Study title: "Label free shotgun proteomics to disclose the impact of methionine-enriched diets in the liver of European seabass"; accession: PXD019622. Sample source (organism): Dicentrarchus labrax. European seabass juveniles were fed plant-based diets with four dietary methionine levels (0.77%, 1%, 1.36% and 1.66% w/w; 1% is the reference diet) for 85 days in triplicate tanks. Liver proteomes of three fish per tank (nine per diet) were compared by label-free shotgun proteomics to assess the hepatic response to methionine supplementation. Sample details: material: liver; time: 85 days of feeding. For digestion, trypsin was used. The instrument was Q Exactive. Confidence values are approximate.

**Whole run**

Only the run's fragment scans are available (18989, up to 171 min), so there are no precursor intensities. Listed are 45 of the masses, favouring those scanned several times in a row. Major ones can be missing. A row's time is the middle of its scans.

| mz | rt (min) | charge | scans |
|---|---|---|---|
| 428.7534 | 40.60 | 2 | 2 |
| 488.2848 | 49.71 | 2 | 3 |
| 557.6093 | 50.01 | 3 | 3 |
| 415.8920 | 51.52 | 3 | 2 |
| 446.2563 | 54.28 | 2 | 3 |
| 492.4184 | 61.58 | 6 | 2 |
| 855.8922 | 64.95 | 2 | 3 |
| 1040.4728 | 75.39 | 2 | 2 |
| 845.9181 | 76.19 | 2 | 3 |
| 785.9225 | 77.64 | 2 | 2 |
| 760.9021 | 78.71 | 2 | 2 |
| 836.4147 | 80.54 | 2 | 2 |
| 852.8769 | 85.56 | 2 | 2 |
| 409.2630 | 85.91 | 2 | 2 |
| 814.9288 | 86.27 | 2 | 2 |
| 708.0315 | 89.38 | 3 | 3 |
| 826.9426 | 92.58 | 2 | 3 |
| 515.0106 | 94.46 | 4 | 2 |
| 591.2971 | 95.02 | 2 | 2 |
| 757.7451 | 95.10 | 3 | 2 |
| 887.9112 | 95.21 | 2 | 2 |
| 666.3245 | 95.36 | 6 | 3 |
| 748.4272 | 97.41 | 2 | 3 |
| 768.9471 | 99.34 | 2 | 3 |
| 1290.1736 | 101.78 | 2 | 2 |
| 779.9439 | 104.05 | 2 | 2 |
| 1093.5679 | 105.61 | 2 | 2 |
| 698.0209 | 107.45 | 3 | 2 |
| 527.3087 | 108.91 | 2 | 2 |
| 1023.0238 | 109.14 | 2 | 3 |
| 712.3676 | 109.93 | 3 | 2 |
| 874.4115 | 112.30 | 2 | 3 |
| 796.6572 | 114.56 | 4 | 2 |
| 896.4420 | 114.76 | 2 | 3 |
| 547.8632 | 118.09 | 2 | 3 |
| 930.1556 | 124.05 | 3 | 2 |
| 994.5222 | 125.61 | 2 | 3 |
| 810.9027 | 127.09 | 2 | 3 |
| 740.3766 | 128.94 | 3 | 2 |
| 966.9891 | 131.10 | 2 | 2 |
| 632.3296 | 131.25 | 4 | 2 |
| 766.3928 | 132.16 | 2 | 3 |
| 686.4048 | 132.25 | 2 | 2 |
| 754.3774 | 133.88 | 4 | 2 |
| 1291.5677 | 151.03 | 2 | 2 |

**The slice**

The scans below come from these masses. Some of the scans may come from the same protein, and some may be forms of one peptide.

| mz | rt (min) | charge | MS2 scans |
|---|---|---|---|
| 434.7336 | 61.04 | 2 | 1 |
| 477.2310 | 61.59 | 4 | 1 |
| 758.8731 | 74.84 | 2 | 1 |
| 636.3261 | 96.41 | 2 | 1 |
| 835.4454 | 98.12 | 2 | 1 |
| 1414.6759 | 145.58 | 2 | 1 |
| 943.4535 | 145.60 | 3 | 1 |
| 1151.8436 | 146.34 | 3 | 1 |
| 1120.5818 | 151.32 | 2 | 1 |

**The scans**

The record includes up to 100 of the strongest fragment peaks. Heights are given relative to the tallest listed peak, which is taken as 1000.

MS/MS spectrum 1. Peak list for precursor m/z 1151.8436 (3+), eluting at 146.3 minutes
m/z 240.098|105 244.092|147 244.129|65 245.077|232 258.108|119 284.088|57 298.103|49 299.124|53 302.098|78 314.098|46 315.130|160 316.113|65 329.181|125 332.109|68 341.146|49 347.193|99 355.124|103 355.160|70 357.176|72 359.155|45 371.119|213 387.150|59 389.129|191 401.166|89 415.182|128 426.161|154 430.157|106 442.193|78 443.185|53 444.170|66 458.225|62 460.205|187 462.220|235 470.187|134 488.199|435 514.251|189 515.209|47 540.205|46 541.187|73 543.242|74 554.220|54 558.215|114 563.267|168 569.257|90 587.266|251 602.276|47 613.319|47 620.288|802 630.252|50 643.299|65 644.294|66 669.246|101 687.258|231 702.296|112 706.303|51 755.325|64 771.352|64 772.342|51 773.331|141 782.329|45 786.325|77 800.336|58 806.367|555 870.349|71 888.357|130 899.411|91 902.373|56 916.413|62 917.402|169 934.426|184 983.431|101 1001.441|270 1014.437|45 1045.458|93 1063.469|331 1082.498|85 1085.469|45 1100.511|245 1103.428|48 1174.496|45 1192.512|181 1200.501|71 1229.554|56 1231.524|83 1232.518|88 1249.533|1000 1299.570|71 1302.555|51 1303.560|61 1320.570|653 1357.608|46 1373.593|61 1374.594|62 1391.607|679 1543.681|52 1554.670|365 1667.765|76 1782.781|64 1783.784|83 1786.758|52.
Top candidate: DESGVVDADLVEQDAQDLYAAGEEQWGTDEAK
Assignment confidence: confident, 99%
Source protein: Annexin (anxa6, A0A8C4HR28)
Labelled peaks:
ion	m/z
y11	1249.53
y6	620.29
y13	1391.61
y12	1320.57
y7	806.37
b5	488.20
y14	1554.67
y9	1063.47
b10	1001.44
b6	587.27
b11	1100.51
y4	462.22
b2	245.08
b4-H2O	371.12
b4	389.13
a5	460.21
y8	934.43
y10	1192.51
y8-NH3	917.40
y5	563.27
int QDA	315.13
int QD	244.09
b8	773.33
b5-H2O	470.19
b9	888.36
int DADL	415.18
y3-H2O	329.18
int EQ	258.11
b7	702.30
int DAQD	430.16
int EQ-H2O	240.10
b10-H2O	983.43
y3	347.19
y9-H2O	1045.46
b6-H2O	569.26
int VDAD	401.17
y11-H2O isotope	1232.52
b11-H2O	1082.50
y16 isotope	1783.78
y11-H2O	1231.52
int DAD	302.10
y15	1667.77
int VEQ	357.18
b9-H2O	870.35
b3	332.11
int EQDA	444.17
int SGV	244.13
int GEE	316.11
y16	1782.78
b8-H2O	755.33
y8-H2O	916.41
y13-H2O isotope	1374.59
y13-H2O	1373.59
y12-H2O isotope	1303.56
int EEQ	387.15
b12	1229.55
b17	1786.76
b15	1543.68
y12-H2O	1302.56
int GEE-H2O	298.10
y6-H2O	602.28
b13	1357.61
b3-H2O	314.10
y10-H2O	1174.50

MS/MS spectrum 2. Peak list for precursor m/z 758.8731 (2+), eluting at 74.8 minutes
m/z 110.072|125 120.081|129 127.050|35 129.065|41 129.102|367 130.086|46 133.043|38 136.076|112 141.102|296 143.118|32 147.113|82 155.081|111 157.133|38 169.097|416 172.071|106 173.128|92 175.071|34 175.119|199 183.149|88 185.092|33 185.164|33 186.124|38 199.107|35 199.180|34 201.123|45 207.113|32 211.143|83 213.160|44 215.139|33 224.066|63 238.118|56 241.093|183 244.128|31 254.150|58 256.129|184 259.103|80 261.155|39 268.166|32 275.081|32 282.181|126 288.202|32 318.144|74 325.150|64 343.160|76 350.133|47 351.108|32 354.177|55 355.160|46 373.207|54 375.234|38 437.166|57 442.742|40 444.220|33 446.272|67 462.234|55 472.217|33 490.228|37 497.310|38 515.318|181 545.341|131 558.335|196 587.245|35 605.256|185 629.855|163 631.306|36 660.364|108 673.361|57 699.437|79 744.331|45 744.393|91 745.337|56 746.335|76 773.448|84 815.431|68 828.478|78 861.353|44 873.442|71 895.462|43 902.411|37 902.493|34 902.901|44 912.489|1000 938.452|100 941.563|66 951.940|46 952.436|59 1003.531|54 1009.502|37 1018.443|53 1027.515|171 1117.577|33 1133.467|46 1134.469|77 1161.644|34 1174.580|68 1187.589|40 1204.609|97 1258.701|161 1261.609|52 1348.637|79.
Top candidate: PASSFDPAADAQALR
Assignment confidence: confident, 99%
Source protein: Annexin (anxa6, A0A8C4HR28)
Labelled peaks:
ion	m/z
y9	912.49
b2	169.10
a2	141.10
y1	175.12
y5	558.34
b6	605.26
b3	256.13
y10	1027.52
imm(F)	120.08
y7	744.39
y13	1348.64
b4	343.16
y11	1174.58
y8	815.43
b4-H2O	325.15
y6	673.36
int SSFD	437.17
b3-H2O	238.12
a5	462.23
y12	1261.61
int SFD	350.13
int DPAA	355.16
y9-NH3	895.46
b5	490.23
y10-H2O	1009.50
y12^2	631.31
b6-H2O	587.25
int SS	175.07
b5-H2O	472.22
y2	288.20

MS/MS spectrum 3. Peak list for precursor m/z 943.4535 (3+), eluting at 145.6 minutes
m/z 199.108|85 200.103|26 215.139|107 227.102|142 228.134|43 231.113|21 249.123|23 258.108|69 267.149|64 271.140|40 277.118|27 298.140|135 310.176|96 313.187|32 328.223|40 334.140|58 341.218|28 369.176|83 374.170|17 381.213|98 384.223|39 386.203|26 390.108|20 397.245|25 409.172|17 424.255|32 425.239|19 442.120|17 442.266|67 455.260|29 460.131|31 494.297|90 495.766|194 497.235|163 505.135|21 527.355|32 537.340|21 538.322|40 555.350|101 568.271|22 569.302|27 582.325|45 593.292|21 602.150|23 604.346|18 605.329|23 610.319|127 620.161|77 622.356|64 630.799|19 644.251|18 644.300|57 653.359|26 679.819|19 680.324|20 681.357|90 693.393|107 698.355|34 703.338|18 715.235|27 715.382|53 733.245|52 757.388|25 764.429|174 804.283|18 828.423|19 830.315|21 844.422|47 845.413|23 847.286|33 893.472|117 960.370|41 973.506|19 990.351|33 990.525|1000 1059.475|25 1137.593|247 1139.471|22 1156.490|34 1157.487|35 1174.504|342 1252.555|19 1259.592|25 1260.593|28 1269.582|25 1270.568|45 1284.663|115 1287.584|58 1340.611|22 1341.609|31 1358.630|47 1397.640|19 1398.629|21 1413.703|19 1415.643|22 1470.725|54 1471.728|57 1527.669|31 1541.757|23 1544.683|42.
Top candidate: TLLNLC[Carbamidomethyl]GGDDDLAGEFFPEAAQIAYK
Assignment confidence: confident, 99%
Source protein: Annexin (anxa6, A0A8C4HR28)
Labelled peaks:
ion	m/z
y9	990.53
b11	1174.50
y10	1137.59
y9^2	495.77
y7	764.43
int PEAAQ	497.24
int PE	227.10
int PEA	298.14
int PEAAQI	610.32
y8	893.47
y11	1284.66
y6	693.39
b2	215.14
b5	555.35
y3	381.21
y2	310.18
y4	494.30
int PE-CO	199.11
int PEAA	369.18
int AGE	258.11
b4	442.27
y5	622.36
b12	1287.58
int GEF	334.14
y13 isotope	1471.73
y13	1470.73
b6	715.38
b13	1358.63
b12-NH3	1270.57
int LN	228.13
b15	1544.68
b5-NH3	538.32
int AAQ	271.14
b3	328.22
int AAQI	384.22
b11-NH3	1157.49
b11-H2O	1156.49
b6-NH3	698.36
int AQI	313.19
b4-H2O	424.26
a5	527.36
b13-NH3	1341.61
b15-NH3	1527.67
int LLN	341.22
a12 isotope	1260.59
int EF	277.12
y10^2	569.30
int AQ	200.10
b10	1059.48
b12-H2O	1269.58
a12	1259.59
y5-NH3	605.33
y14	1541.76
int EF-CO	249.12
b13-H2O	1340.61
b14	1415.64
b14-NH3	1398.63
b5-H2O	537.34
int C[Carbamidomethyl]GGD	390.11
y12	1413.70
b4-NH3	425.24
b14-H2O	1397.64
y9-NH3	973.51
int FPE	374.17

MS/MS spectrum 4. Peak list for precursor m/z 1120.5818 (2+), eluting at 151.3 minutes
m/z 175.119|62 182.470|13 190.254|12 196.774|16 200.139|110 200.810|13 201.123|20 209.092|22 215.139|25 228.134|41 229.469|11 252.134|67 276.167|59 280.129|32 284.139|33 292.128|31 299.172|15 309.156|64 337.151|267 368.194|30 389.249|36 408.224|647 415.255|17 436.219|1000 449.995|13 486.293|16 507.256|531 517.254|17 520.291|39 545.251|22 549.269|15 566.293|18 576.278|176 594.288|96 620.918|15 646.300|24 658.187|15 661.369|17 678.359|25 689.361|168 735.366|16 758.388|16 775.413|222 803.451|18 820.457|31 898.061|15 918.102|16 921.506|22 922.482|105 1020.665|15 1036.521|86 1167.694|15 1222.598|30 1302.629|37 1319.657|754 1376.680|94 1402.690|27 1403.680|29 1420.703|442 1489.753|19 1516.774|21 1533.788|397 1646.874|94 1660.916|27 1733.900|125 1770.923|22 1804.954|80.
Top candidate: [Gln->pyro-Glu]-QPAGVASIITPWNFPSAMITR
Assignment confidence: confident, 99%
Source protein: Succinate-semialdehyde dehydrogenase (A0A8P4G5P1)
Labelled peaks:
ion	m/z
b5	436.22
y11	1319.66
a5	408.22
b6	507.26
y12	1420.70
y13	1533.79
b4	337.15
y7	775.41
b7-H2O	576.28
b8-H2O	689.36
y15	1733.90
y8	922.48
b7	594.29
y14	1646.87
y9	1036.52
y16	1804.95
a3	252.13
a4	309.16
y1	175.12
y2	276.17
int AGV	228.13
y4	520.29
y11-NH3	1302.63
y3	389.25
int PW	284.14
b3	280.13
b9	820.46
y10	1222.60
y12-NH3	1403.68
y12-H2O	1402.69
int IT	215.14
y6	678.36
b2	209.09
b10	921.51
int PWNF	545.25
y13-NH3	1516.77
int SI	201.12
a7	566.29
int SIIT	415.26
y7-NH3	758.39
int AGVA	299.17

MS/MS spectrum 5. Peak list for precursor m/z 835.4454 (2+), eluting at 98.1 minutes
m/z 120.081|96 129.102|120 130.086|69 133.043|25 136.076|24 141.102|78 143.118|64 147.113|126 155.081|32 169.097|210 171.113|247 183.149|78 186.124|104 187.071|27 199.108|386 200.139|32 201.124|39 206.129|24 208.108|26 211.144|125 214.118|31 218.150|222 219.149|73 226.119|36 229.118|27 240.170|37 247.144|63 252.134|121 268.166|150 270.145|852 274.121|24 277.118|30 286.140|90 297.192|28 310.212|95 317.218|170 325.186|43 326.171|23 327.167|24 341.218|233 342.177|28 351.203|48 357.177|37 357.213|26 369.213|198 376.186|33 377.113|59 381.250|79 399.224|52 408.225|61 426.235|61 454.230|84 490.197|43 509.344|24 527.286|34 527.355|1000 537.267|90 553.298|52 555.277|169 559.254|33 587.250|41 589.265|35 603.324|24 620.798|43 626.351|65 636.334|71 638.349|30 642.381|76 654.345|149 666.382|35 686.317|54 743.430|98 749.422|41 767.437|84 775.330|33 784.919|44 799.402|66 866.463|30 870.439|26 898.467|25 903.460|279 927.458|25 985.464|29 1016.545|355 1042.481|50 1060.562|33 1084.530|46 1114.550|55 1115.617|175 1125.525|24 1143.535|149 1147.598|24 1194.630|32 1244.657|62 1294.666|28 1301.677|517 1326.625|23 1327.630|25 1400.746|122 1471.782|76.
Top candidate: TPAVGEVLC[Carbamidomethyl]TDPLVAK
Assignment confidence: confident, 99%
Source protein: Succinate-semialdehyde dehydrogenase (A0A8P4G5P1)
Labelled peaks:
ion	m/z
y5	527.36
b3	270.15
y12	1301.68
b2	199.11
y9	1016.55
y8	903.46
a2	171.11
a4	341.22
y2	218.15
int PA	169.10
b4	369.21
y10	1115.62
y3	317.22
b6	555.28
int PAV	268.17
b11	1143.54
b7	654.35
y1	147.11
int PL	211.14
y13	1400.75
b3-H2O	252.13
y1-H2O	129.10
y7	743.43
int PLV	310.21
b6-H2O	537.27
int VGE	286.14
int PAVGE	454.23
b8	767.44
int PLVA	381.25
int PL-CO	183.15
int PA-CO	141.10
y6	642.38
y14	1471.78
b7-H2O	636.33
y1-NH3	130.09
a7	626.35
y11	1244.66
b5-H2O	408.23
b5	426.24
int C[Carbamidomethyl]TD	377.11
int GEVL	399.22
int PAVGEV	553.30
b4-H2O	351.20
y15^2	784.92
int PAVG	325.19
int LC[Carbamidomethyl]TD	490.20
b8-H2O	749.42
y2-NH3	201.12
int AVGE	357.18
a6	527.29
y2-H2O	200.14
int GE	187.07
int EV	229.12
imm(C(cam))	133.04
b9	927.46
b11-H2O	1125.53
int LC[Carbamidomethyl]	274.12
int DPL	326.17

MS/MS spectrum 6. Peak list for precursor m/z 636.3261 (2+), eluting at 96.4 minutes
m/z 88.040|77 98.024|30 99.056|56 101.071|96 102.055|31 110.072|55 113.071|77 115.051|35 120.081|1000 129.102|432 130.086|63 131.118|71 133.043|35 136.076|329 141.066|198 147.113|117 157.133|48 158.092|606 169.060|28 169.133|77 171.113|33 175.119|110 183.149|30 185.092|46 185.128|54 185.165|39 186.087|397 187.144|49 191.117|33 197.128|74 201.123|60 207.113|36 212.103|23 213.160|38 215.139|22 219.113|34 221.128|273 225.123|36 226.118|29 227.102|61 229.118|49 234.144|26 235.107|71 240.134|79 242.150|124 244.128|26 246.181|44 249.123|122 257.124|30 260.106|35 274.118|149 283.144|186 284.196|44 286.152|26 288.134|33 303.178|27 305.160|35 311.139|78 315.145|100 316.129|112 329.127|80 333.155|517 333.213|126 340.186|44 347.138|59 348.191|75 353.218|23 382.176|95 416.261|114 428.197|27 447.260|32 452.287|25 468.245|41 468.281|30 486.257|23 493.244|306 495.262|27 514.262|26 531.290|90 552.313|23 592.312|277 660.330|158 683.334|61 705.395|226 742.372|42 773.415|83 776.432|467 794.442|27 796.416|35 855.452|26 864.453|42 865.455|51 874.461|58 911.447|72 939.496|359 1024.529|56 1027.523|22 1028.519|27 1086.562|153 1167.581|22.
Top candidate: NAFYAIVC[Carbamidomethyl]SVK
Assignment confidence: confident, 99%
Source protein: Annexin (anxa6, A0A8C4HR28)
Labelled peaks:
ion	m/z
imm(F)	120.08
a2	158.09
b3	333.16
y7	776.43
y1-H2O	129.10
b2	186.09
y8	939.50
imm(Y)	136.08
y4	493.24
y5	592.31
y6	705.40
int FY-CO	283.14
y9	1086.56
y3	333.21
y1	147.11
b3-NH3	316.13
b3-H2O	315.15
int AFY	382.18
int VC[Carbamidomethyl]S-H2O	329.13
int FY	311.14
int YAI	348.19
int YA	235.11
y1-NH3	130.09
int VC[Carbamidomethyl]S	347.14
int AI	185.13
int AI-CO	157.13
y2	246.18
int AIV	284.20
int IV-CO	185.17
int IV	213.16
int YA-CO	207.11
imm(C(cam))	133.04
a3	305.16
int VC[Carbamidomethyl]	260.11
int AF	219.11
int AF-CO	191.12
int YAIV	447.26
b2-NH3	169.06
int FYAI	495.26
Likely interfering peptide: IDKEGQALVAEKPELKPVVQQTLEDLQR/5 at m/z 635.75, with y1 175.12, b2 229.12, y2 303.18, y3 416.26, b4 486.26, y4 531.29, y5 660.33, b7 742.37, y6 773.42, b8 855.45, y7 874.46

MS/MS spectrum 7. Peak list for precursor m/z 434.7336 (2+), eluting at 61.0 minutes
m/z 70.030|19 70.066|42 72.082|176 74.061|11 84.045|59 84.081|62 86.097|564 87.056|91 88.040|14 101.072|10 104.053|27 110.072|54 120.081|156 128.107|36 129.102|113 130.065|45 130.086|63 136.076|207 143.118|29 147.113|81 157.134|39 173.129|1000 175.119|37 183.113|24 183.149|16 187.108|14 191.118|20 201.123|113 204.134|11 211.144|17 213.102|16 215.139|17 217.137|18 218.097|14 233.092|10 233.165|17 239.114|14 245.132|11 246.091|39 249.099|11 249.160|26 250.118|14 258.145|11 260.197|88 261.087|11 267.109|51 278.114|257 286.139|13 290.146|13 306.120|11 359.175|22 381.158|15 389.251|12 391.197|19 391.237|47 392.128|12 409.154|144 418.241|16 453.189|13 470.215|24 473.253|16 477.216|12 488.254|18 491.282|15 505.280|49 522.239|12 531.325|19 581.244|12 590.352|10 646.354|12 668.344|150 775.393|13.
Top candidate: SLYNMIK
Assignment confidence: confident, 98%
Source protein: Annexin (anxa6, A0A8C4HR28)
Labelled peaks:
ion	m/z
a2	173.13
imm(L/I)	86.10
int YN	278.11
imm(Y)	136.08
y5	668.34
int YNM	409.15
y1-H2O	129.10
b2	201.12
imm(N)	87.06
y2	260.20
y1	147.11
y1-NH3	130.09
imm(K-NH3)	84.08
y4	505.28
y3	391.24
int NM	246.09
imm(M)	104.05
b2-H2O	183.11
int NMI	359.18
int LYN	391.20
y4-NH3	488.25
int MI-CO	217.14
int NM-CO	218.10
int YN-CO	250.12
int LYNM	522.24
int MI	245.13

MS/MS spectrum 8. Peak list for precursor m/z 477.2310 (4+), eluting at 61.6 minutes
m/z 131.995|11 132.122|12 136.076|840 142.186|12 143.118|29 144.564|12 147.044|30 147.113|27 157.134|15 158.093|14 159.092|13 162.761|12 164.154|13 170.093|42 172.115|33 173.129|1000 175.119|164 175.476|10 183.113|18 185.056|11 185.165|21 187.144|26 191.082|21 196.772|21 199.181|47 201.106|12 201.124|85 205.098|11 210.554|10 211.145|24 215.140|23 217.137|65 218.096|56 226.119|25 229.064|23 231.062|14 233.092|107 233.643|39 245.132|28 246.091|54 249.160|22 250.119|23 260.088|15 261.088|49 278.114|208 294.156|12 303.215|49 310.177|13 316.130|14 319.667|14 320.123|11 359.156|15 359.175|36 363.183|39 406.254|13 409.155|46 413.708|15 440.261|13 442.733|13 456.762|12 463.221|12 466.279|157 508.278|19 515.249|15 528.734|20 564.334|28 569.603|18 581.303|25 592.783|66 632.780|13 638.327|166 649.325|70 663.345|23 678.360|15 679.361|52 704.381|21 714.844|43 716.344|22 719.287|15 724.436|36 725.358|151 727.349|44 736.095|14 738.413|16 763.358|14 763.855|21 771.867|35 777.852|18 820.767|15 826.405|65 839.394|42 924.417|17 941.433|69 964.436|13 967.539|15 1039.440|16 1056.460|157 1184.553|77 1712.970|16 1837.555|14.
Top candidate: SLYNMIKDDTSGDYKR
Assignment confidence: confident, 99%
Source protein: Annexin (anxa6, A0A8C4HR28)
Labelled peaks:
ion	m/z
a2	173.13
imm(Y)	136.08
int YN	278.11
y5	638.33
y1	175.12
y3	466.28
y9	1056.46
y6	725.36
b2	201.12
y10	1184.55
y11^2	649.33
y8	941.43
y10^2	592.78
y7	826.41
int MI-CO	217.14
int NM-CO	218.10
int NM	246.09
y2	303.22
int YNM	409.16
y12^2	714.84
y6^2	363.18
y3^2	233.64
int NMI	359.18
y13^2	771.87
int MI	245.13
y4	581.30
int YN-CO	250.12
y13-NH3^2 isotope	763.86
y9^2	528.73
b2-H2O	183.11
y9-NH3	1039.44
y7^2	413.71
int KDD	359.16
int SGD	260.09
y5^2	319.67
int DD	231.06
y13-NH3^2	763.36
y1-NH3	158.09

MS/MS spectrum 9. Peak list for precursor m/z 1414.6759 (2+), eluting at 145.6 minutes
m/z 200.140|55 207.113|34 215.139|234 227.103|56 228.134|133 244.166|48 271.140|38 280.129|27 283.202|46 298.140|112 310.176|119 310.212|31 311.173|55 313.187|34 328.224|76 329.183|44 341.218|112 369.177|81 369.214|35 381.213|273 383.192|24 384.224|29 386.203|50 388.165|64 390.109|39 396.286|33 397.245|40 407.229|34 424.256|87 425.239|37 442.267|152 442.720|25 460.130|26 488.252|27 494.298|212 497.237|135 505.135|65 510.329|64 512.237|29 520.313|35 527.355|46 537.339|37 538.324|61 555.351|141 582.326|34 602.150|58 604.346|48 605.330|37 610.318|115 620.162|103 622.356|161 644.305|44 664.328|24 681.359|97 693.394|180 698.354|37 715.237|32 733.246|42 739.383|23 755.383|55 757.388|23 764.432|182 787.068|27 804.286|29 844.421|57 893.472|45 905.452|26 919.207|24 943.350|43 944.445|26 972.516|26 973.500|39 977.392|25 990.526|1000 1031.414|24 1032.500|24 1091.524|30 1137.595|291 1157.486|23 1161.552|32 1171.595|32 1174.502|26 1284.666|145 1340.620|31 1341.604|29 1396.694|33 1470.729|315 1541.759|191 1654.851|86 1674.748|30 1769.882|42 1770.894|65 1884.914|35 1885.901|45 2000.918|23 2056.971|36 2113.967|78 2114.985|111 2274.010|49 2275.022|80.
Same neutral mass as scan 3, in a different charge state and at about the same time. Recurring here: scan 3's y6, y7, y8, y9, y10, y11, y13 and y14.
Top candidate: TLLNLC[Carbamidomethyl]GGDDDLAGEFFPEAAQIAYK
Assignment confidence: confident, 99%
Source protein: Annexin (anxa6, A0A8C4HR28)
Labelled peaks:
ion	m/z
y9	990.53
y13	1470.73
y10	1137.60
y3	381.21
b2	215.14
y4	494.30
y14	1541.76
y7	764.43
y6	693.39
y5	622.36
b4	442.27
y11	1284.67
b5	555.35
int PEAAQ	497.24
int LN	228.13
y2	310.18
int PEAAQI	610.32
int PEA	298.14
int LLN	341.22
y20 isotope	2114.99
b4-H2O	424.26
y15	1654.85
int PEAA	369.18
y21 isotope	2275.02
y20	2113.97
b3	328.22
y16 isotope	1770.89
int NLC[Carbamidomethyl]	388.17
b5-NH3	538.32
int PE	227.10
b7-NH3	755.38
int LN-CO	200.14
y21	2274.01
a5	527.36
y8	893.47
y16	1769.88
y9-NH3	973.50
int C[Carbamidomethyl]GGD	390.11
int AAQ	271.14
y5-NH3	605.33
b5-H2O	537.34
b6-NH3	698.35
b4-NH3	425.24
y17	1884.91
int AQI	313.19
b13-H2O	1340.62
b3-H2O	310.21
b16-NH3	1674.75
int AAQI	384.22
b13-NH3	1341.60
int PEA-H2O	280.13
y9-H2O	972.52
b9	944.45
b11	1174.50
b11-NH3	1157.49

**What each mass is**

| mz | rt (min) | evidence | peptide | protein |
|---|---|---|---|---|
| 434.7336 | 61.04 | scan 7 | SLYNMIK | anxa6 |
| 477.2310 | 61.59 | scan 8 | SLYNMIKDDTSGDYKR | anxa6 |
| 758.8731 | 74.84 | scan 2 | PASSFDPAADAQALR | anxa6 |
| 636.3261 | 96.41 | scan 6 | NAFYAIVC[Carbamidomethyl]SVK | anxa6 |
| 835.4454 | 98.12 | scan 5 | TPAVGEVLC[Carbamidomethyl]TDPLVAK | Succinate-semialdehyde dehydrogenase (A0A8P4G5P1) |
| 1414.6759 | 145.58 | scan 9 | TLLNLC[Carbamidomethyl]GGDDDLAGEFFPEAAQIAYK | anxa6 |
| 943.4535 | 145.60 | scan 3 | TLLNLC[Carbamidomethyl]GGDDDLAGEFFPEAAQIAYK | anxa6 |
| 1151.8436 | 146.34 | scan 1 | DESGVVDADLVEQDAQDLYAAGEEQWGTDEAK | anxa6 |
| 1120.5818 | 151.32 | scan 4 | [Gln->pyro-Glu]-QPAGVASIITPWNFPSAMITR | Succinate-semialdehyde dehydrogenase (A0A8P4G5P1) |

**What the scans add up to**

- Scans 1, 2, 3, 6, 7, 8 and 9: 6 peptides of Annexin (anxa6, A0A8C4HR28). These scans cover residues 167-198, 300-341, 359-373 and 582-592 of its 691 residues.
- Scans 4 and 5: 2 peptides of Succinate-semialdehyde dehydrogenase (A0A8P4G5P1). These scans cover residues 185-205 and 256-271 of its 527 residues.